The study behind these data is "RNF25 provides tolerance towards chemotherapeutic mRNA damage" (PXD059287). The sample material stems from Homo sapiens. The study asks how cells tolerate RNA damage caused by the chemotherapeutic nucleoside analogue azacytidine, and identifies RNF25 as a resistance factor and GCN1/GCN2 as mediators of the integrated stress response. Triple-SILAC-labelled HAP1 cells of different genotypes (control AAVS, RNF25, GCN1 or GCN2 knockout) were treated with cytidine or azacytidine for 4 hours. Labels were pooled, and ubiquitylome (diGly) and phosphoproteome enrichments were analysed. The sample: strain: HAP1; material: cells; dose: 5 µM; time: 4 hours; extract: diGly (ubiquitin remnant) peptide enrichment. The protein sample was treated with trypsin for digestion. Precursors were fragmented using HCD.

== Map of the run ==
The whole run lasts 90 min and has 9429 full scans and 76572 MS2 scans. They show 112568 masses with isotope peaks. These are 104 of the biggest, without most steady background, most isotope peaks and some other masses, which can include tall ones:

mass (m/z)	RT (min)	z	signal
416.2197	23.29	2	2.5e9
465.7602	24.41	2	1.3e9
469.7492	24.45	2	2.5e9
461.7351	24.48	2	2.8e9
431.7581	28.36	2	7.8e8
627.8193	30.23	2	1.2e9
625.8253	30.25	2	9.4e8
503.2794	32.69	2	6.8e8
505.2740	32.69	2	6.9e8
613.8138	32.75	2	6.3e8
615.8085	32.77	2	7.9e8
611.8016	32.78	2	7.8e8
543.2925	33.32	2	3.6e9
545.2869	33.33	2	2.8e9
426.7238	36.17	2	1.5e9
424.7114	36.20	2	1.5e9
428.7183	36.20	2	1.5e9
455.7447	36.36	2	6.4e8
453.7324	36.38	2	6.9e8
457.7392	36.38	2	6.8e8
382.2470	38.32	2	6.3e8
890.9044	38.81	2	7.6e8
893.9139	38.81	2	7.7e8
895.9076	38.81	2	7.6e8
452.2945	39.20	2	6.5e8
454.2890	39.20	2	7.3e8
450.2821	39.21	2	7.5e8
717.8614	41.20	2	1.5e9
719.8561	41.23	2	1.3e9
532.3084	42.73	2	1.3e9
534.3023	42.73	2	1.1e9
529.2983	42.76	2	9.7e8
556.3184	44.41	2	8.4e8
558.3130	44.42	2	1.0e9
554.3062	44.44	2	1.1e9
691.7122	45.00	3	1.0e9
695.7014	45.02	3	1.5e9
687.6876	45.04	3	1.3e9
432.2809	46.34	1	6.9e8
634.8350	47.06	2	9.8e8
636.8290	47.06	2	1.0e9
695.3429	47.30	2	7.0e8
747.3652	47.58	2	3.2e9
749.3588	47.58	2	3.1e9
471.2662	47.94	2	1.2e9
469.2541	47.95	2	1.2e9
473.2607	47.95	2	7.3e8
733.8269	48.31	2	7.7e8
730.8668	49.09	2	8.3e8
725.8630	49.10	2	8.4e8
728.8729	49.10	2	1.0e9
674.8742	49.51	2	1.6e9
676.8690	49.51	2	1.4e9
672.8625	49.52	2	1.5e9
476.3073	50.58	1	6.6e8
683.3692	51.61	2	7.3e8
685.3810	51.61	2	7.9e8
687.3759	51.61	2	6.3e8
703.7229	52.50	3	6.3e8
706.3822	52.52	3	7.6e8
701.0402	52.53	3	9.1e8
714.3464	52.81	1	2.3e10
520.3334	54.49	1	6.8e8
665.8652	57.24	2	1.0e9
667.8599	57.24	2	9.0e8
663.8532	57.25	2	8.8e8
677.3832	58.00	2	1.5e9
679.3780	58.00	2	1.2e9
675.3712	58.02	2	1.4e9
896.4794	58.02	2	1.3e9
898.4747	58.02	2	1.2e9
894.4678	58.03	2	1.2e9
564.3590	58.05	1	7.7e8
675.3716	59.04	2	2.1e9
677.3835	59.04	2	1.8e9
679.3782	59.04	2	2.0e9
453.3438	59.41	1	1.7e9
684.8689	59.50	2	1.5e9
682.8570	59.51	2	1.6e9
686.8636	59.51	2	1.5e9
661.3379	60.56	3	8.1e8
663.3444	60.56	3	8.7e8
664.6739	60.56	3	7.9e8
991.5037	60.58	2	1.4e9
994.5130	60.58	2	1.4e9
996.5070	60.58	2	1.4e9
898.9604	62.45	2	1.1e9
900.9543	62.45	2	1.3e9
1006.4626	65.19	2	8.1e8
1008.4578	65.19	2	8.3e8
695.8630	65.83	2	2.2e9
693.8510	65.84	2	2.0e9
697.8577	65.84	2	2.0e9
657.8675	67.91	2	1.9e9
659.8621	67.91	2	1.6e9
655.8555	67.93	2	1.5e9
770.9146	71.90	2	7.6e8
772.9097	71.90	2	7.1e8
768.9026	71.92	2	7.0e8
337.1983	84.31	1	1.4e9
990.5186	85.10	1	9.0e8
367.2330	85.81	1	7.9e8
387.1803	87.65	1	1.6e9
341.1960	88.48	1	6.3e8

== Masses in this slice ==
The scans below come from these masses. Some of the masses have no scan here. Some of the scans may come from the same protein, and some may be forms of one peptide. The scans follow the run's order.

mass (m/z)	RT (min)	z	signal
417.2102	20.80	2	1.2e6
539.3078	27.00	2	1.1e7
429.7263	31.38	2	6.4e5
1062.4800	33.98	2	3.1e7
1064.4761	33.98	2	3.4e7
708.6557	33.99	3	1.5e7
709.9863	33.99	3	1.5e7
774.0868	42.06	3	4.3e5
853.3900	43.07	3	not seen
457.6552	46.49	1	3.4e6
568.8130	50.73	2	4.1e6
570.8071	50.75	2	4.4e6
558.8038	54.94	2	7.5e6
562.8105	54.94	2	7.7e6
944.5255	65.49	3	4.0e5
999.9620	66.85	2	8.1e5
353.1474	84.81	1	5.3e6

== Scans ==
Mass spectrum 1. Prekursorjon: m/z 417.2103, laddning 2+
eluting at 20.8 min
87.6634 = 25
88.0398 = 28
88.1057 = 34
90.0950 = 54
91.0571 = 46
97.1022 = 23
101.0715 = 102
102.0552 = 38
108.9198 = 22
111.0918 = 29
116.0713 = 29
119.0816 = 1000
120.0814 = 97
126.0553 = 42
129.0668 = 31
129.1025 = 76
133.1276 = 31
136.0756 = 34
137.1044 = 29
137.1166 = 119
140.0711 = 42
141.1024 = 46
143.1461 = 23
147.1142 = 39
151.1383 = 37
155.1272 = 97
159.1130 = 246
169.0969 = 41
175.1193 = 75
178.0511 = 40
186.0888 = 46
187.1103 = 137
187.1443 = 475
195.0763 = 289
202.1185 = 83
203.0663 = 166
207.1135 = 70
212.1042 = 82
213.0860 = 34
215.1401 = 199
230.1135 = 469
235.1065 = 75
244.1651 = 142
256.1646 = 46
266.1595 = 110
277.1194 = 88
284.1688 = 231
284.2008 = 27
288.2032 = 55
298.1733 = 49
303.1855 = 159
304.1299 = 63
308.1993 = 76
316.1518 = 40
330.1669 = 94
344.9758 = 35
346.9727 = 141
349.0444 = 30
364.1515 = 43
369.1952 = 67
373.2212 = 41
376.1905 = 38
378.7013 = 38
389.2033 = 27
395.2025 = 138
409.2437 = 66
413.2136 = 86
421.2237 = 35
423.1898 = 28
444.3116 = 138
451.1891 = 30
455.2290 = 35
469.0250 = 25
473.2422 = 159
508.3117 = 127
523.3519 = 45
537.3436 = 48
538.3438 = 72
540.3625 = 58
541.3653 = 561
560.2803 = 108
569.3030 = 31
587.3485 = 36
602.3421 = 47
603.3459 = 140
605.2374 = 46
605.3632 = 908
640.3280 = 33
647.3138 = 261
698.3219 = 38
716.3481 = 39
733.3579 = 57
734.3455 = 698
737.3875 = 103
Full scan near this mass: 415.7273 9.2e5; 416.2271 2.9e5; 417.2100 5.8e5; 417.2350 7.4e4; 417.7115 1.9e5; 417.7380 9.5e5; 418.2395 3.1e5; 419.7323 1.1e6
Ion assignments:
155.1272 y1
284.1688 y2
413.2136 y3
560.2803 y4
647.3138 y5
734.3455 y6
187.1103 b2
137.1166 y1-18
266.1595 y2-18
395.2025 y3-18
169.0969 b2-18
159.1130 a2
364.1515 int(SFE)
102.0552 immonium E
120.0814 immonium F
What it could be:
#1 VSSFEEK[Label:13C(6)15N(2)] (prob. 0.99)
From: Malate dehydrogenase, mitochondrial (MDH2, P40926)

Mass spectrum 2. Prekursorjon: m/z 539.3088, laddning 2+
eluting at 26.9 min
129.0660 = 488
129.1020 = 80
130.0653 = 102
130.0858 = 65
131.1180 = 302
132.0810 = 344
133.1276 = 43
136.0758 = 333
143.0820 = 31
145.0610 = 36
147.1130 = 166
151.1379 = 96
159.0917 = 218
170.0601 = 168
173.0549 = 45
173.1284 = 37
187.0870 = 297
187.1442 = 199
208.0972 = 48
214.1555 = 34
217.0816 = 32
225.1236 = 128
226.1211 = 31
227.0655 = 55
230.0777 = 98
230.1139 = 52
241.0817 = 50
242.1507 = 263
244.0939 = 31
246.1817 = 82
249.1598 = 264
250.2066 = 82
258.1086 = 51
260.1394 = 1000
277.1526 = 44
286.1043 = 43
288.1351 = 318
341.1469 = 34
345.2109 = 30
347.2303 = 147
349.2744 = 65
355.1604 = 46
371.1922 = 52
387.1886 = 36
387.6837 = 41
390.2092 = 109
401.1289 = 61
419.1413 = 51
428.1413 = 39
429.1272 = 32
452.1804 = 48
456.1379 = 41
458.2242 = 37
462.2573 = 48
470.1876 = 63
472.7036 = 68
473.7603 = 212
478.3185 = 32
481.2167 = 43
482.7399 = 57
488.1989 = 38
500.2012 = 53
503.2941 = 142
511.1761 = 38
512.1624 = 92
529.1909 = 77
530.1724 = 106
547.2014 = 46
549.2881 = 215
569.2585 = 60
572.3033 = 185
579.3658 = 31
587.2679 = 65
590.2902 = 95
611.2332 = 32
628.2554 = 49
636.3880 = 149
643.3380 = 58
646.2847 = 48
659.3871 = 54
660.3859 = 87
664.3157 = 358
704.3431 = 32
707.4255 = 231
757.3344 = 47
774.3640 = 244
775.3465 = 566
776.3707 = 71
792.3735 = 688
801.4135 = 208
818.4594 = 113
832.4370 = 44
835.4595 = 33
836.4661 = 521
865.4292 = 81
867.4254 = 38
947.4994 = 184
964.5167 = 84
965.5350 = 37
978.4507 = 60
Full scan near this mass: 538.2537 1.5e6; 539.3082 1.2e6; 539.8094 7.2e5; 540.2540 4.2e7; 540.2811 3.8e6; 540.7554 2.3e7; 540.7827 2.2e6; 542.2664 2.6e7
Ion assignments:
151.1379 y1
250.2066 y2
349.2744 y3
478.3185 y4
579.3658 y5
636.3880 y6
707.4255 y7
836.4661 y8
964.5167 y9
242.1507 b2
371.1922 b3
133.1276 y1-18
345.2109 y7-18^2
818.4594 y8-18
947.4994 y9-17
473.7603 y9-18^2
225.1236 b2-17
214.1555 a2
What it could be:
#1 IQEAGTEVVK[Label:2H(4)] (prob. 0.99)
From: Malate dehydrogenase, mitochondrial (MDH2, P40926)

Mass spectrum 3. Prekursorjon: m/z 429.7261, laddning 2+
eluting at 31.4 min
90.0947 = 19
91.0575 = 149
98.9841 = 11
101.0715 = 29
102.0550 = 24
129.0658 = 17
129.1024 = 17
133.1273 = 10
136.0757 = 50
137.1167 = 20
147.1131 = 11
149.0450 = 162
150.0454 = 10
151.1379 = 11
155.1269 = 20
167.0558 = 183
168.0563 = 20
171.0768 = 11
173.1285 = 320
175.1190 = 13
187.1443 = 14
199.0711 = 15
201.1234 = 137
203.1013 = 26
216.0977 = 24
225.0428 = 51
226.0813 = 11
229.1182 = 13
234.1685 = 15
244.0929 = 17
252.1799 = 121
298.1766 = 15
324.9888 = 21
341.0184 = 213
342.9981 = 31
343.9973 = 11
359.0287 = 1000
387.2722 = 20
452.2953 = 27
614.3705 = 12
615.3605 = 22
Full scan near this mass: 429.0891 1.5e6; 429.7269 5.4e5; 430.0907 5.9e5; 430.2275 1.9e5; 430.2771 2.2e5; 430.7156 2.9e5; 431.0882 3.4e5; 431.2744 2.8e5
Ion assignments:
155.1269 y1
252.1799 y2
452.2953 y4
615.3605 y5
244.0929 b2
137.1167 y1-18
234.1685 y2-18
226.0813 b2-18
216.0977 a2
102.0550 immonium E
136.0757 immonium Y
What it could be:
#1 NEYSIPK[Label:13C(6)15N(2)] (prob. 0.70)
From: Serine/threonine-protein kinase PLK1 (PLK1, P53350), if the peptide is right

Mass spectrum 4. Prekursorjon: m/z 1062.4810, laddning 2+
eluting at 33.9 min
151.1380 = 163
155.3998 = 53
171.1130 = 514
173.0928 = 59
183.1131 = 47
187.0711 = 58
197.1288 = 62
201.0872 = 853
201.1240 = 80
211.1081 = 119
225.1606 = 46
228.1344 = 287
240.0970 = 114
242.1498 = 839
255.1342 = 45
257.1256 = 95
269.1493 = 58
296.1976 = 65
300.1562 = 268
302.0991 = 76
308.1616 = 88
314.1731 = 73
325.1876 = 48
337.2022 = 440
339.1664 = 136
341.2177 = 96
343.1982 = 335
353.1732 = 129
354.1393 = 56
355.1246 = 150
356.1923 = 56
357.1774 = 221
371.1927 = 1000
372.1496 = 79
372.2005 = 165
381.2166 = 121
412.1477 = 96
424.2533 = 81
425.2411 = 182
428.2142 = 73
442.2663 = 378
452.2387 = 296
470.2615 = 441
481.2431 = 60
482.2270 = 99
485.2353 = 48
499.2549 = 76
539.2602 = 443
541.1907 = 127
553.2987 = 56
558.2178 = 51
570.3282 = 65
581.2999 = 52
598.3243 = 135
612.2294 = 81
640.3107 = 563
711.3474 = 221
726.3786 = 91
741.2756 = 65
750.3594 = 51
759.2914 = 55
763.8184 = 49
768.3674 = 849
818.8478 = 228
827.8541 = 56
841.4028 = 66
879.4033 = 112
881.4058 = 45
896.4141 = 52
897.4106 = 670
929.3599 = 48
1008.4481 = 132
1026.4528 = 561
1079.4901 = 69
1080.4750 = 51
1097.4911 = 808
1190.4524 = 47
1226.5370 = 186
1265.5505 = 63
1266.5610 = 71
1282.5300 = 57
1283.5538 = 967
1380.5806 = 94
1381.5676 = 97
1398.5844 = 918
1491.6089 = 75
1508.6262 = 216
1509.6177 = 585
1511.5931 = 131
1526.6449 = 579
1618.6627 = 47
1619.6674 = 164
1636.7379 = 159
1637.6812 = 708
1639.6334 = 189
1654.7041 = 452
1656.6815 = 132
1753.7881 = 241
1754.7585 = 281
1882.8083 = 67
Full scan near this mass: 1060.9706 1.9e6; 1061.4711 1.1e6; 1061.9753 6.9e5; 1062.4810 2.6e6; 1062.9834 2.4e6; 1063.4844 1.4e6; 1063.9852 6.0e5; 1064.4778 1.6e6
Ion assignments:
151.1380 y1
337.2022 y3
539.2602 y5
640.3107 y6
711.3474 y7
768.3674 y8
897.4106 y9
1026.4528 y10
1097.4911 y11
1226.5370 y12
1283.5538 y13
1398.5844 y14
1526.6449 y15
763.8184 y15^2
1654.7041 y16
827.8541 y16^2
1882.8083 y18
171.1130 b2
242.1498 b3
371.1927 b4
470.2615 b5
598.3243 b6
726.3786 b7
841.4028 b8
750.3594 y8-18
879.4033 y9-18
1008.4481 y10-18
1265.5505 y13-18
1380.5806 y14-18
1381.5676 y14-17
1508.6262 y15-18
1509.6177 y15-17
1637.6812 y16-17
818.8478 y16-18^2
881.4058 b9-17
343.1982 a4
442.2663 a5
570.3282 a6
173.0928 int(AT)
187.0711 int(GE)
201.0872 int(AE)
228.1344 int(VQ)
257.1256 int(QQ)
300.1562 int(AEV)
302.0991 int(DGE)
314.1731 int(LAE)
339.1664 int(EVQ-18)
356.1923 int(VQQ)
357.1774 int(EVQ)
372.1496 int(QQD)
428.2142 int(AEVQ)
485.2353 int(EVQQ)
1266.5610 y13-18 M+1
What it could be:
#1 GLAEVQQDGEAEEGATSDGEK[Label:2H(4)] (prob. 0.99)
From: A-kinase anchor protein 12 (AKAP12, Q02952)

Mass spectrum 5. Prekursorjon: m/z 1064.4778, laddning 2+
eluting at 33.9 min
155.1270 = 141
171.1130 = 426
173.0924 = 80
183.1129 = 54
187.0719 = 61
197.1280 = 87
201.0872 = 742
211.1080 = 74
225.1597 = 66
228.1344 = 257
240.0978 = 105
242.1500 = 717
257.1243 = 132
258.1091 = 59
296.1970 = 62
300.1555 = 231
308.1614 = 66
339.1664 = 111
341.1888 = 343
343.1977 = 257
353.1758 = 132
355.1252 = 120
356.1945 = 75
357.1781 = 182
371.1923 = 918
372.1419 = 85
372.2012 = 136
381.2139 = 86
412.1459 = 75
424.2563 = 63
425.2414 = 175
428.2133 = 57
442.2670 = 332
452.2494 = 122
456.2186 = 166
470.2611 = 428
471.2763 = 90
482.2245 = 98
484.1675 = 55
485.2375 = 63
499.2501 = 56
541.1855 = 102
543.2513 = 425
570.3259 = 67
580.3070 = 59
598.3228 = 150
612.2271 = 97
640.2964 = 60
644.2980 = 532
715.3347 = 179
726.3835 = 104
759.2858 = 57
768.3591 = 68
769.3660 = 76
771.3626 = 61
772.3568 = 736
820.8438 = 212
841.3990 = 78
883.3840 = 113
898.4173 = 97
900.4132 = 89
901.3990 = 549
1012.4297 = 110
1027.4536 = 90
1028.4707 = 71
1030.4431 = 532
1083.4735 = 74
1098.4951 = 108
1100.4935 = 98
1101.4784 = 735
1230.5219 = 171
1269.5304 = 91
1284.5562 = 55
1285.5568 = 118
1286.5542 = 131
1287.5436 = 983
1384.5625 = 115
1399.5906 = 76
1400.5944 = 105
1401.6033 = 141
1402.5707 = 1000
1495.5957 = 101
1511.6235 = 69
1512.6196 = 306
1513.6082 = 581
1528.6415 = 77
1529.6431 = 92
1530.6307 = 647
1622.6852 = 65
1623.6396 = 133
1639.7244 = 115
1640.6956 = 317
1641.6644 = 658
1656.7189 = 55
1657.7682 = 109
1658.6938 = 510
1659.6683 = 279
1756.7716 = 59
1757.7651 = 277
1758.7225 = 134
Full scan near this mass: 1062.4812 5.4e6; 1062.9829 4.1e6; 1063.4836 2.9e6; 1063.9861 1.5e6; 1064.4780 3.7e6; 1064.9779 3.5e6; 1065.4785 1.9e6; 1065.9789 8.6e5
Relative to scan 4, this peptide measures about 3.99 Da heavier. Shared peaks include scan 4's b2, b3, b4, b5, b6, b7 and b8. Shifted by that mass: scan 4's y1 to 155.1270, y3 to 341.1888, y5 to 543.2513, y6 to 644.2980, y7 to 715.3347.
Ion assignments:
155.1270 y1
341.1888 y3
456.2186 y4
543.2513 y5
644.2980 y6
715.3347 y7
772.3568 y8
901.3990 y9
1030.4431 y10
1101.4784 y11
1230.5219 y12
1287.5436 y13
1402.5707 y14
1530.6307 y15
1658.6938 y16
1757.7651 y17
171.1130 b2
242.1500 b3
371.1923 b4
470.2611 b5
598.3228 b6
726.3835 b7
841.3990 b8
883.3840 y9-18
1012.4297 y10-18
1083.4735 y11-18
1269.5304 y13-18
1384.5625 y14-18
1512.6196 y15-18
1513.6082 y15-17
1641.6644 y16-17
820.8438 y16-18^2
452.2494 b5-18
580.3070 b6-18
343.1977 a4
442.2670 a5
570.3259 a6
173.0924 int(AT)
187.0719 int(GE)
201.0872 int(AE)
228.1344 int(VQ)
240.0978 int(GEA-18)
257.1243 int(QQ)
258.1091 int(GEA)
300.1555 int(AEV)
339.1664 int(EVQ-18)
356.1945 int(VQQ)
357.1781 int(EVQ)
428.2133 int(AEVQ)
485.2375 int(EVQQ)
What it could be:
#1 GLAEVQQDGEAEEGATSDGEK[Label:13C(6)15N(2)] (prob. 0.99)
From: A-kinase anchor protein 12 (AKAP12, Q02952)

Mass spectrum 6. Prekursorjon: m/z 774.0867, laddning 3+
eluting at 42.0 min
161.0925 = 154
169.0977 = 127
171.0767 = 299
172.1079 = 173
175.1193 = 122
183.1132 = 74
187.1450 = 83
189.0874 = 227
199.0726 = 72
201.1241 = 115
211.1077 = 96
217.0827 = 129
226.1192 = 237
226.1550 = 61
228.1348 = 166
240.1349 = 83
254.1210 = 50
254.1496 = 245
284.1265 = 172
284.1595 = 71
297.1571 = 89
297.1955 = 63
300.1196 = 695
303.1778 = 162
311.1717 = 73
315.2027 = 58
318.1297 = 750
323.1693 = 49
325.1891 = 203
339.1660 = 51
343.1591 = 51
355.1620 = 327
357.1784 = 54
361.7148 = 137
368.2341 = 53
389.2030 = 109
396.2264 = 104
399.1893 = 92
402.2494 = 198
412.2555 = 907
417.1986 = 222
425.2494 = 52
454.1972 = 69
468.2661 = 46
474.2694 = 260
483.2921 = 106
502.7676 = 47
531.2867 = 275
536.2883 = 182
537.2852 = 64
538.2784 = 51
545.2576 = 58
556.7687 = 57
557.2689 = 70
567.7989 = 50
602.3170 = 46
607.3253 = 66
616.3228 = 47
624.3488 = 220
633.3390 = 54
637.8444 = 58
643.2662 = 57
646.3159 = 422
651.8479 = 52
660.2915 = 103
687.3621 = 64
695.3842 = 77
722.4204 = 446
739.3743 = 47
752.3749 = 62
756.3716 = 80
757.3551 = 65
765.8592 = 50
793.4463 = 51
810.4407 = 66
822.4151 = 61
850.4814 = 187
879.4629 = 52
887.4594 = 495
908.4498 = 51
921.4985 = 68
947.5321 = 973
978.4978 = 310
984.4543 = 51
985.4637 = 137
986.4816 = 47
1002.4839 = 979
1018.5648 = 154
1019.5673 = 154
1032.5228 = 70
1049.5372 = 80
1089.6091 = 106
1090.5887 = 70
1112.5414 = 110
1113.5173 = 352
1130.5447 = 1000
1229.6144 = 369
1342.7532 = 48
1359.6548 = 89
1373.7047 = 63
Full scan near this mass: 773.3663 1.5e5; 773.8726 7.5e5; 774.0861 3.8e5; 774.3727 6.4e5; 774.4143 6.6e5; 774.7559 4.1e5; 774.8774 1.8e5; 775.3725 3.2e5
Ion assignments:
315.2027 y3
412.2555 y4
483.2921 y5
722.4204 y8
361.7148 y8^2
793.4463 y9
850.4814 y10
947.5321 y11
474.2694 y11^2
1018.5648 y12
1089.6091 y13
1342.7532 y16
169.0977 b2
240.1349 b3
355.1620 b4
822.4151 b8
978.4978 b10
538.2784 b11^2
616.3228 b13^2
651.8479 b14^2
1373.7047 b15
687.3621 b15^2
201.1241 y2-17
607.3253 b13-18^2
226.1192 int(APG)
228.1348 int(AGV)
254.1496 int(GVP)
284.1265 int(PAD)
297.1571 int(AAPG)
311.1717 int(GVPG)
323.1693 int(PGAP)
325.1891 int(AGVP)
396.2264 int(PGVAA)
624.3488 int(PGK[GG]AGV)
1019.5673 y12 M+1
What it could be:
#1 APADPGK[GG]AGVPGVAAPGAPAAAPPAK (prob. 0.99)
From: Serine/threonine-protein kinase PLK1 (PLK1, P53350)

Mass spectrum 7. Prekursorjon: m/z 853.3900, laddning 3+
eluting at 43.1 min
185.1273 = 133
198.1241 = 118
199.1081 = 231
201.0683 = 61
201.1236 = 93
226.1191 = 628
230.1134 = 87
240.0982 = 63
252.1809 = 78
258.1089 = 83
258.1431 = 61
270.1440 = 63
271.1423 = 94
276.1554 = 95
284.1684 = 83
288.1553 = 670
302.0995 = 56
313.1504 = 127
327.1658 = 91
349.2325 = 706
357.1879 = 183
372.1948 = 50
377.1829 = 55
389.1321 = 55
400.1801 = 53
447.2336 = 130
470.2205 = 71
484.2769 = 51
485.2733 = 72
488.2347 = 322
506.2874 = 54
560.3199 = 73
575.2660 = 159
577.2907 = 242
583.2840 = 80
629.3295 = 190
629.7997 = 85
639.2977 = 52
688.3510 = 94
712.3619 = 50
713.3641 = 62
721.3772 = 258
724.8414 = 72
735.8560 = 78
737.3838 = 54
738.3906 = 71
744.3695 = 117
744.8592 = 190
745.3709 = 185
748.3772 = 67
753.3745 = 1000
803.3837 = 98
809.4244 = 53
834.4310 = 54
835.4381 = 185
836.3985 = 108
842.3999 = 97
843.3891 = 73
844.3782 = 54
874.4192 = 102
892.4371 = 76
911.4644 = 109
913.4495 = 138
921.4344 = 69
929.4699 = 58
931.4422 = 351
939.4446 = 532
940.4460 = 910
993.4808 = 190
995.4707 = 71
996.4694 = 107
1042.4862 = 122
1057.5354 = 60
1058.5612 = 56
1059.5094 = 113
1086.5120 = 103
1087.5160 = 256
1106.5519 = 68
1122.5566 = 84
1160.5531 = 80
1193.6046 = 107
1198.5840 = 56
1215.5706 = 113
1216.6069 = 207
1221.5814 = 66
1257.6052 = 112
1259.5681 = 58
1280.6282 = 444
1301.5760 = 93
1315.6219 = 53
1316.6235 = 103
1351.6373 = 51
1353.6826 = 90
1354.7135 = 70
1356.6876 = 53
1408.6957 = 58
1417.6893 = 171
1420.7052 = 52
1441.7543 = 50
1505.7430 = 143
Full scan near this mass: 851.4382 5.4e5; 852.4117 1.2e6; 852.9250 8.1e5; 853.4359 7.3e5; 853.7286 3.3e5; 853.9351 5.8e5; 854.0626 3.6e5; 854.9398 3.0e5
Ion assignments:
276.1554 y2
488.2347 y4
575.2660 y5
688.3510 y6
803.3837 y7
874.4192 y8
931.4422 y9
1059.5094 y10
1160.5531 y11
1257.6052 y12
485.2733 b3
913.4495 b6
1301.5760 b10
258.1431 y2-18
470.2205 y4-18
1042.4862 y10-17
What it could be:
#1 LK[+114.0429]ETC[+125.0477]VSGEDPTQGADLSPDEK (prob. 0.90)
From: A-kinase anchor protein 12 (AKAP12, Q02952)

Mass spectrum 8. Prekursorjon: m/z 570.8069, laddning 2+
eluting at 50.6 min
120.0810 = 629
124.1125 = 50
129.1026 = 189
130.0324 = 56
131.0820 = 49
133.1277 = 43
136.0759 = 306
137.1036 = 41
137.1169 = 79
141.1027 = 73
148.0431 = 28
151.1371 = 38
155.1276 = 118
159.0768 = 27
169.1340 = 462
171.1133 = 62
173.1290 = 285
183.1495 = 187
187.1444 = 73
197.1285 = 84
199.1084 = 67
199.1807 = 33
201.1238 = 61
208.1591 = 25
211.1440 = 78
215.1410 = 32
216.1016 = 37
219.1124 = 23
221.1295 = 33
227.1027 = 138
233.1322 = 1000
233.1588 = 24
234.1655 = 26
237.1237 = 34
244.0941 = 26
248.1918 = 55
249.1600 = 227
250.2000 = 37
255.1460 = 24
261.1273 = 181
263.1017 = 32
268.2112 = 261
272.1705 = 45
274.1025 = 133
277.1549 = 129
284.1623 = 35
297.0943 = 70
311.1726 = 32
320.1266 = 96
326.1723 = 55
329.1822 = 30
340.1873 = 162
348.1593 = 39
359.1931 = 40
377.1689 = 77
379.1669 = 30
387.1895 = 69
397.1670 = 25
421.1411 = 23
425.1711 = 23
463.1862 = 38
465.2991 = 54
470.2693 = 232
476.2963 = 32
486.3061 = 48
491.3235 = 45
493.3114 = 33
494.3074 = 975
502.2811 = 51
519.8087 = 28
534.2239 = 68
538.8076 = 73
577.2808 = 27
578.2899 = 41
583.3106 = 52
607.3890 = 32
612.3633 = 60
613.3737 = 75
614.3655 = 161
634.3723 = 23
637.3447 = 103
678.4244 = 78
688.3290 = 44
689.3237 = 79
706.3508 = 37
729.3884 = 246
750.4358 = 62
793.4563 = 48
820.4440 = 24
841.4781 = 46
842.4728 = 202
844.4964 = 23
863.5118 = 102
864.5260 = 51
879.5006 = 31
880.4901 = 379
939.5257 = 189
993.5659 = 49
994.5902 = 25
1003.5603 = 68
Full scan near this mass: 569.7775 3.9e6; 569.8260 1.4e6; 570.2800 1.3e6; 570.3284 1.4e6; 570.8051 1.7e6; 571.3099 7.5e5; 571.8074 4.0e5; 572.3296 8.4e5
Ion assignments:
155.1276 y1
268.2112 y2
494.3074 y4
607.3890 y5
678.4244 y6
793.4563 y7
880.4901 y8
993.5659 y9
261.1273 b2
348.1593 b3
463.1862 b4
534.2239 b5
137.1169 y1-18
250.2000 y2-18
476.2963 y4-18
197.1285 b2-64
284.1623 b3-64
583.3106 b6-64
233.1322 a2
538.8076 p-64^2
274.1025 int(SDA)
340.1873 int(IPE)
387.1895 int(ISDA)
What it could be:
#1 M[Oxidation]ISDAIPELK[Label:13C(6)15N(2)] (prob. 0.99)
From: Malate dehydrogenase, mitochondrial (MDH2, P40926)

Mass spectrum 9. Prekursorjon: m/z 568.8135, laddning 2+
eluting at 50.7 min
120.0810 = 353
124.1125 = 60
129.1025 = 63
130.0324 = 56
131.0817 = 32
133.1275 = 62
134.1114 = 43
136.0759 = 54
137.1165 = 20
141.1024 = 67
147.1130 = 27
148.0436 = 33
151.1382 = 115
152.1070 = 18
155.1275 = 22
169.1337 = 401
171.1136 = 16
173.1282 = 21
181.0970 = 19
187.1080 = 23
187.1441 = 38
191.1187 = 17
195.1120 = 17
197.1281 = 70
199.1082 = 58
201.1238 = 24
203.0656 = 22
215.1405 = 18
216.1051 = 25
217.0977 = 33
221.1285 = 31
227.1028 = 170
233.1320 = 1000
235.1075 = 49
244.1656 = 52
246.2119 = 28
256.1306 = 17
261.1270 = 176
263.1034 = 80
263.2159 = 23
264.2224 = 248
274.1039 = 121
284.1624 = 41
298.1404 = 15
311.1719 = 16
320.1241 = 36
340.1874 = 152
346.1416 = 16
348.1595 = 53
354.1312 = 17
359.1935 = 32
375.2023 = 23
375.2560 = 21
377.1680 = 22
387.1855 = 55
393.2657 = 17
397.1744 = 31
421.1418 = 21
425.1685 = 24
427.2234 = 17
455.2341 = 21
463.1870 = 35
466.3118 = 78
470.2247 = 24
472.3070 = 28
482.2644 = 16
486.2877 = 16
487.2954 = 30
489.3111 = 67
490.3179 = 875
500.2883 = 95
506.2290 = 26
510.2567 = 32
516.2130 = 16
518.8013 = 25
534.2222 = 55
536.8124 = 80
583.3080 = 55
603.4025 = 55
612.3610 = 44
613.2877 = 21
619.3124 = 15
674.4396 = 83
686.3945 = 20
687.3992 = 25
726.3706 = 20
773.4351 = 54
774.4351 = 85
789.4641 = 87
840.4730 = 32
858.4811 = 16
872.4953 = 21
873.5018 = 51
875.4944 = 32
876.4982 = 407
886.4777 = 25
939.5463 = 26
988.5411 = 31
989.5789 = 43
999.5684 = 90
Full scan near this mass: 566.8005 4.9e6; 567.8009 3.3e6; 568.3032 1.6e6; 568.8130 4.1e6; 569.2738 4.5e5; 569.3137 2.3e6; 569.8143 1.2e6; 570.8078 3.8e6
Compared with scan 8, the neutral mass is about 3.99 Da lighter. Recurring here: that scan's b2, b3, b4 and b5. Shifted by that mass: scan 8's y1 to 151.1382, y2 to 264.2224, y4 to 490.3179, y5 to 603.4025, y6 to 674.4396.
Ion assignments:
151.1382 y1
264.2224 y2
393.2657 y3
490.3179 y4
603.4025 y5
674.4396 y6
789.4641 y7
876.4982 y8
989.5789 y9
261.1270 b2
348.1595 b3
463.1870 b4
534.2222 b5
133.1275 y1-18
134.1114 y1-17
246.2119 y2-18
375.2560 y3-18
472.3070 y4-18
858.4811 y8-18
486.2877 y9-18^2
197.1281 b2-64
284.1624 b3-64
470.2247 b5-64
516.2130 b5-18
583.3080 b6-64
233.1320 a2
506.2290 a5
536.8124 p-64^2
173.1282 int(IS-28)
199.1082 int(PE-28)
201.1238 int(IS)
203.0656 int(SD)
227.1028 int(PE)
274.1039 int(SDA)
340.1874 int(IPE)
387.1855 int(ISDA)
What it could be:
#1 M[Oxidation]ISDAIPELK[Label:2H(4)] (prob. 0.99)
From: Malate dehydrogenase, mitochondrial (MDH2, P40926)

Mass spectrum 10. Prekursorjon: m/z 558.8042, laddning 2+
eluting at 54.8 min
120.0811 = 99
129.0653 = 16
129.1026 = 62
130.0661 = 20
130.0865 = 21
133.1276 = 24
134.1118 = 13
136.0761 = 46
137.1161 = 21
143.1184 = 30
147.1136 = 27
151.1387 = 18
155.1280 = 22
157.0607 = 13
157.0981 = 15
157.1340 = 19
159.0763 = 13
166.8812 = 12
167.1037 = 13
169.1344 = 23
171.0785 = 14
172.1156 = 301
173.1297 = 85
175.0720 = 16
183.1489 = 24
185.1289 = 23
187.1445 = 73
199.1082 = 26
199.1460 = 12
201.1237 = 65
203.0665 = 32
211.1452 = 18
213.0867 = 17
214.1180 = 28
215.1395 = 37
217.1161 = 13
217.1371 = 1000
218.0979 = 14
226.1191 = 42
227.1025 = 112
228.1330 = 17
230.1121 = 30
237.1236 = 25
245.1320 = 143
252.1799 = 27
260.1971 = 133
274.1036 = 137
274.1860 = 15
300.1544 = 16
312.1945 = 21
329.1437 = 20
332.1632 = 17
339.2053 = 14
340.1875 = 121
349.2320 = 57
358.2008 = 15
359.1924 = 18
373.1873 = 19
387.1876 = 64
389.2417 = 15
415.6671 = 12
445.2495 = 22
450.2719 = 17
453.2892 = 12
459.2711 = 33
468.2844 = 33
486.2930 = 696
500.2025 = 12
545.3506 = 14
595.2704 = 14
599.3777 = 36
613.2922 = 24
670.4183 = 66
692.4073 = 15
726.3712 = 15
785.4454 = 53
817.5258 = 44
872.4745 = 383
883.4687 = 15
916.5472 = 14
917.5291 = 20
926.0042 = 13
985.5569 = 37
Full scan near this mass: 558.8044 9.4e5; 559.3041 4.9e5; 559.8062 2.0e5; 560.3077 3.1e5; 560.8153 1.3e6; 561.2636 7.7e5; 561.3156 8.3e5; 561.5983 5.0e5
Ion assignments:
147.1136 y1
260.1971 y2
389.2417 y3
486.2930 y4
599.3777 y5
670.4183 y6
785.4454 y7
872.4745 y8
985.5569 y9
245.1320 b2
332.1632 b3
129.1026 y1-18
130.0865 y1-17
468.2844 y4-18
217.1371 a2
157.1340 int(AI-28)
173.1297 int(IS-28)
175.0720 int(SD-28)
183.1489 int(IP-28)
185.1289 int(AI)
199.1082 int(PE-28)
201.1237 int(IS)
203.0665 int(SD)
211.1452 int(IP)
227.1025 int(PE)
274.1036 int(SDA)
300.1544 int(DAI)
340.1875 int(IPE)
387.1876 int(ISDA)
What it could be:
#1 MISDAIPELK (prob. 0.99)
From: Malate dehydrogenase, mitochondrial (MDH2, P40926)

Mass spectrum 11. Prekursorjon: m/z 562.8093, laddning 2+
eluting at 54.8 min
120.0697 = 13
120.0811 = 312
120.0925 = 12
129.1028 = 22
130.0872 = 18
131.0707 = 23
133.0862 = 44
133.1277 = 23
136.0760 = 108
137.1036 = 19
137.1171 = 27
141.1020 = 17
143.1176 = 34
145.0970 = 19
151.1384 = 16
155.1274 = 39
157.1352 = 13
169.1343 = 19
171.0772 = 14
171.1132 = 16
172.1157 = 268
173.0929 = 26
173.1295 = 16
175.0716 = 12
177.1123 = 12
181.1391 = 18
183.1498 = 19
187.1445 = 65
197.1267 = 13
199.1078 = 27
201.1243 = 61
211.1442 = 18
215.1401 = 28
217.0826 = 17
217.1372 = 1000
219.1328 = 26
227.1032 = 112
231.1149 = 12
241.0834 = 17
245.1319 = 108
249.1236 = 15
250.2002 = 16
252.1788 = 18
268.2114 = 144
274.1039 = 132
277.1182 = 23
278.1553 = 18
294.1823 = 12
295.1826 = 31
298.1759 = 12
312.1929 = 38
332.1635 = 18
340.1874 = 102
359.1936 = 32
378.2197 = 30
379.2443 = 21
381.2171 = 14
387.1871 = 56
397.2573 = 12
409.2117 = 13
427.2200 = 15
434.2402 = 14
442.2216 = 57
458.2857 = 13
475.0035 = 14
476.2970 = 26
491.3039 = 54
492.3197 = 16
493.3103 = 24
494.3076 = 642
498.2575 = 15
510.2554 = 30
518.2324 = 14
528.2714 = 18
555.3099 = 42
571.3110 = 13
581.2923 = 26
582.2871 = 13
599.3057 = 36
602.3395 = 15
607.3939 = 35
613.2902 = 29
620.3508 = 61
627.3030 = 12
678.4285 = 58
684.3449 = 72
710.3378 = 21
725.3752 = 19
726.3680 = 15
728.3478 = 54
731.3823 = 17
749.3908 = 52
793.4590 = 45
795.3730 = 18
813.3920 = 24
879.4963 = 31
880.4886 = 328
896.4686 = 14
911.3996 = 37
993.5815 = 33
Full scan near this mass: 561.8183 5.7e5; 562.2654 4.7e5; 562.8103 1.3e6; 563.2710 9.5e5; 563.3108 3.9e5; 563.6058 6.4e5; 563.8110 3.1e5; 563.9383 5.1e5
Relative to scan 10, the neutral mass is about 8.01 Da heavier. The peaks in common include scan 10's b2 and b3. Shifted by that mass: scan 10's y1 to 155.1274, y2 to 268.2114, y3 to 397.2573, y4 to 494.3076, y5 to 607.3939.
Ion assignments:
155.1274 y1
268.2114 y2
397.2573 y3
494.3076 y4
607.3939 y5
678.4285 y6
793.4590 y7
880.4886 y8
993.5815 y9
245.1319 b2
332.1635 b3
518.2324 b5
137.1171 y1-18
250.2002 y2-18
379.2443 y3-18
476.2970 y4-18
217.1372 a2
173.1295 int(IS-28)
183.1498 int(IP-28)
199.1078 int(PE-28)
201.1243 int(IS)
211.1442 int(IP)
227.1032 int(PE)
274.1039 int(SDA)
340.1874 int(IPE)
387.1871 int(ISDA)
What it could be:
#1 MISDAIPELK[Label:13C(6)15N(2)] (prob. 0.99)
From: Malate dehydrogenase, mitochondrial (MDH2, P40926)

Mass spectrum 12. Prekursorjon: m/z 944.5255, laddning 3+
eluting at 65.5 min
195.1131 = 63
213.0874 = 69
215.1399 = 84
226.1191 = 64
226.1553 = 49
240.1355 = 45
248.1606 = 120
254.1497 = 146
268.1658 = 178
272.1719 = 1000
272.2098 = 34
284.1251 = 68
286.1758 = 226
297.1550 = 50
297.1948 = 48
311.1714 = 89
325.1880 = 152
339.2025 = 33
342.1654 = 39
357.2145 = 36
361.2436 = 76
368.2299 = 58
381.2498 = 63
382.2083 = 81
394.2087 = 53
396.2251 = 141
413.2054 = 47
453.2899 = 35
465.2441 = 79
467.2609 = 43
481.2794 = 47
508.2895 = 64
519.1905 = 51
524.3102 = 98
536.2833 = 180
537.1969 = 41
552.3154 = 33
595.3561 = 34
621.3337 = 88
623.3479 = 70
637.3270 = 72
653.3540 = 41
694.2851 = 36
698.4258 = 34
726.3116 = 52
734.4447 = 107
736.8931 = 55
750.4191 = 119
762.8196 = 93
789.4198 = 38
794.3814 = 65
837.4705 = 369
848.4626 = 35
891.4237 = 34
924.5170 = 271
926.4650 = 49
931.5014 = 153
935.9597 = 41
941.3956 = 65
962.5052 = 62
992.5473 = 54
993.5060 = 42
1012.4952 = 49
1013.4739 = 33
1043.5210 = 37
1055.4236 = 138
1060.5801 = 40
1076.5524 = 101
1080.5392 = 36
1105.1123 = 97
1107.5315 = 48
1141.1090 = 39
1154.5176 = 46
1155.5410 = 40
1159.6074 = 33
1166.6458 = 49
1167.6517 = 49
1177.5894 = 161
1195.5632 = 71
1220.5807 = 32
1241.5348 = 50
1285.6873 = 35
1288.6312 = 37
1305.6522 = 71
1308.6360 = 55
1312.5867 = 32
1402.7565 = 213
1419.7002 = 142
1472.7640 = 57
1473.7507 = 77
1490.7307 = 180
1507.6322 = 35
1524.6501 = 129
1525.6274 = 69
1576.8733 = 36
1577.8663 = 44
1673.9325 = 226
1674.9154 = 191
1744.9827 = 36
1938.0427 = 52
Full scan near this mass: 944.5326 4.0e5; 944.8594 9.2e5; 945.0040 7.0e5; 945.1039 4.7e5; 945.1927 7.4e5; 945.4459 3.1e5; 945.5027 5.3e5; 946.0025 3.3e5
Ion assignments:
272.1719 y2
698.4258 y6
924.5170 y8
1166.6458 y10
1576.8733 y13
1673.9325 y14
837.4705 y14^2
1744.9827 y15
992.5473 y18^2
1105.1123 y21^2
325.1880 b4
382.2083 b5
481.2794 b6
552.3154 b7
623.3479 b8
848.4626 b11
297.1948 a4
595.3561 a8
226.1191 int(APG)
240.1355 int(AAP)
254.1497 int(GVP)
297.1550 int(AAPG)
311.1714 int(GVPG)
339.2025 int(VAAP)
394.2087 int(PGAPA)
396.2251 int(PGVAA)
465.2441 int(PGAPAA)
508.2895 int(PPAK[GG])
653.3540 int(PEVLVD)
750.4191 int(PPAK[GG]EI)
1167.6517 y10 M+1
1577.8663 y13 M+1
What it could be:
#1 AGVPGVAAPGAPAAAPPAK[GG]EIPEVLVDPR (prob. 0.90)
From: Serine/threonine-protein kinase PLK1 (PLK1, P53350)

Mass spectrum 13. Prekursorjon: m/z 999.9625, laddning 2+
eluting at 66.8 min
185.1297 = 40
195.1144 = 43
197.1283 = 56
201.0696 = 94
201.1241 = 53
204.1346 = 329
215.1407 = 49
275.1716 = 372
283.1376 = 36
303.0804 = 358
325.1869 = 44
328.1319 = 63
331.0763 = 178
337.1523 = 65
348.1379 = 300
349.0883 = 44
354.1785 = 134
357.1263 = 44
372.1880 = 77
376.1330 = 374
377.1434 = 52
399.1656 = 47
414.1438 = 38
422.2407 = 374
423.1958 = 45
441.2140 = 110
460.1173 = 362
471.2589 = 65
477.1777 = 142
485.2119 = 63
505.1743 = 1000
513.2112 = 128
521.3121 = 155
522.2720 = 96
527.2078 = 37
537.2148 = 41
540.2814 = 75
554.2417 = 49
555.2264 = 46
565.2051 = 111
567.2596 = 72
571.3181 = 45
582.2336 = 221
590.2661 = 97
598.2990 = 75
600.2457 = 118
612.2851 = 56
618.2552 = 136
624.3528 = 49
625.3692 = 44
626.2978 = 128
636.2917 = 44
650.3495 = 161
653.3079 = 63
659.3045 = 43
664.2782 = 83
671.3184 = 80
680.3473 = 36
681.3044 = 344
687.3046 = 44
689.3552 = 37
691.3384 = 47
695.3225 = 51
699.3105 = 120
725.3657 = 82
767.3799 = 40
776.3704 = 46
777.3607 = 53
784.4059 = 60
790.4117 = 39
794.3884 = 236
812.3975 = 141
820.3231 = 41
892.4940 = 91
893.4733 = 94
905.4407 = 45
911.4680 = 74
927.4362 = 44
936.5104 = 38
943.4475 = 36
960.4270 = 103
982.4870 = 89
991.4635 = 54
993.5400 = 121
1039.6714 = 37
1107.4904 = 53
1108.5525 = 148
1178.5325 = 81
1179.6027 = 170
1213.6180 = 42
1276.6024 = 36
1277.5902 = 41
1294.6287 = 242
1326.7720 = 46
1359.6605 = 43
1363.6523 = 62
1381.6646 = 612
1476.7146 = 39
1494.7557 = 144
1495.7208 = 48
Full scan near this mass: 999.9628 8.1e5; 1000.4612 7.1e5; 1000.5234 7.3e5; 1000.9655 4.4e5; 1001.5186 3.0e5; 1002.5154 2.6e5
Ion assignments:
204.1346 y2
275.1716 y3
422.2407 y4
521.3121 y5
650.3495 y6
892.4940 y7
993.5400 y8
1108.5525 y9
1179.6027 y10
1294.6287 y11
1381.6646 y12
691.3384 y12^2
1494.7557 y13
812.3975 y14^2
376.1330 b2
505.1743 b3
618.2552 b4
820.3231 b6
1276.6024 y11-18
1277.5902 y11-17
1363.6523 y12-18
1476.7146 y13-18
600.2457 b4-18
201.0696 a1
348.1379 a2
477.1777 a3
590.2661 a4
991.4635 p-17^2
201.1241 int(IS)
354.1785 int(K[+114.0429]E-18)
372.1880 int(K[+114.0429]E)
471.2589 int(K[+114.0429]EV)
What it could be:
#1 C[+125.0477]FEISDADTK[+114.0429]EVFAGK (prob. 0.90)
From: Serine/threonine-protein kinase PLK1 (PLK1, P53350)

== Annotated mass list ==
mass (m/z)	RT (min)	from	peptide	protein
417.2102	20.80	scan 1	VSSFEEK[Label:13C(6)15N(2)]	MDH2
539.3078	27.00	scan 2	IQEAGTEVVK[Label:2H(4)]	MDH2
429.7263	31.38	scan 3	NEYSIPK[Label:13C(6)15N(2)] (uncertain)	PLK1, if the peptide is right
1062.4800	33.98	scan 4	GLAEVQQDGEAEEGATSDGEK[Label:2H(4)]	AKAP12
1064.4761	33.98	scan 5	GLAEVQQDGEAEEGATSDGEK[Label:13C(6)15N(2)]	AKAP12
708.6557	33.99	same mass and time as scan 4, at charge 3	GLAEVQQDGEAEEGATSDGEK[Label:2H(4)]	AKAP12
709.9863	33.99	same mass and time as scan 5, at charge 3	GLAEVQQDGEAEEGATSDGEK[Label:13C(6)15N(2)]	AKAP12
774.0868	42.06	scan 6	APADPGK[GG]AGVPGVAAPGAPAAAPPAK	PLK1
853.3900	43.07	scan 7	LK[+114.0429]ETC[+125.0477]VSGEDPTQGADLSPDEK	AKAP12
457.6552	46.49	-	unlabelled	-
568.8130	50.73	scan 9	M[Oxidation]ISDAIPELK[Label:2H(4)]	MDH2
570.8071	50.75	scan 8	M[Oxidation]ISDAIPELK[Label:13C(6)15N(2)]	MDH2
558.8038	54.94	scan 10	MISDAIPELK	MDH2
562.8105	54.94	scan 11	MISDAIPELK[Label:13C(6)15N(2)]	MDH2
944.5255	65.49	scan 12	AGVPGVAAPGAPAAAPPAK[GG]EIPEVLVDPR	PLK1
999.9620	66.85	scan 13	C[+125.0477]FEISDADTK[+114.0429]EVFAGK	PLK1
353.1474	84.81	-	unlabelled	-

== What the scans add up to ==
- Scans 1, 2, 8, 9, 10 and 11: 3 peptides of Malate dehydrogenase, mitochondrial (MDH2, P40926). These scans cover residues 230-239 and 308-324 of its 338 residues.
- Scans 4, 5 and 7: 2 peptides of A-kinase anchor protein 12 (AKAP12, Q02952). These scans cover residues 466-487 and 582-602 of its 1782 residues.
- Scans 6, 12 and 13: 3 peptides of Serine/threonine-protein kinase PLK1 (PLK1, P53350). These scans cover residues 13-48 and 67-82 of its 603 residues. Scan 3 may belong here too.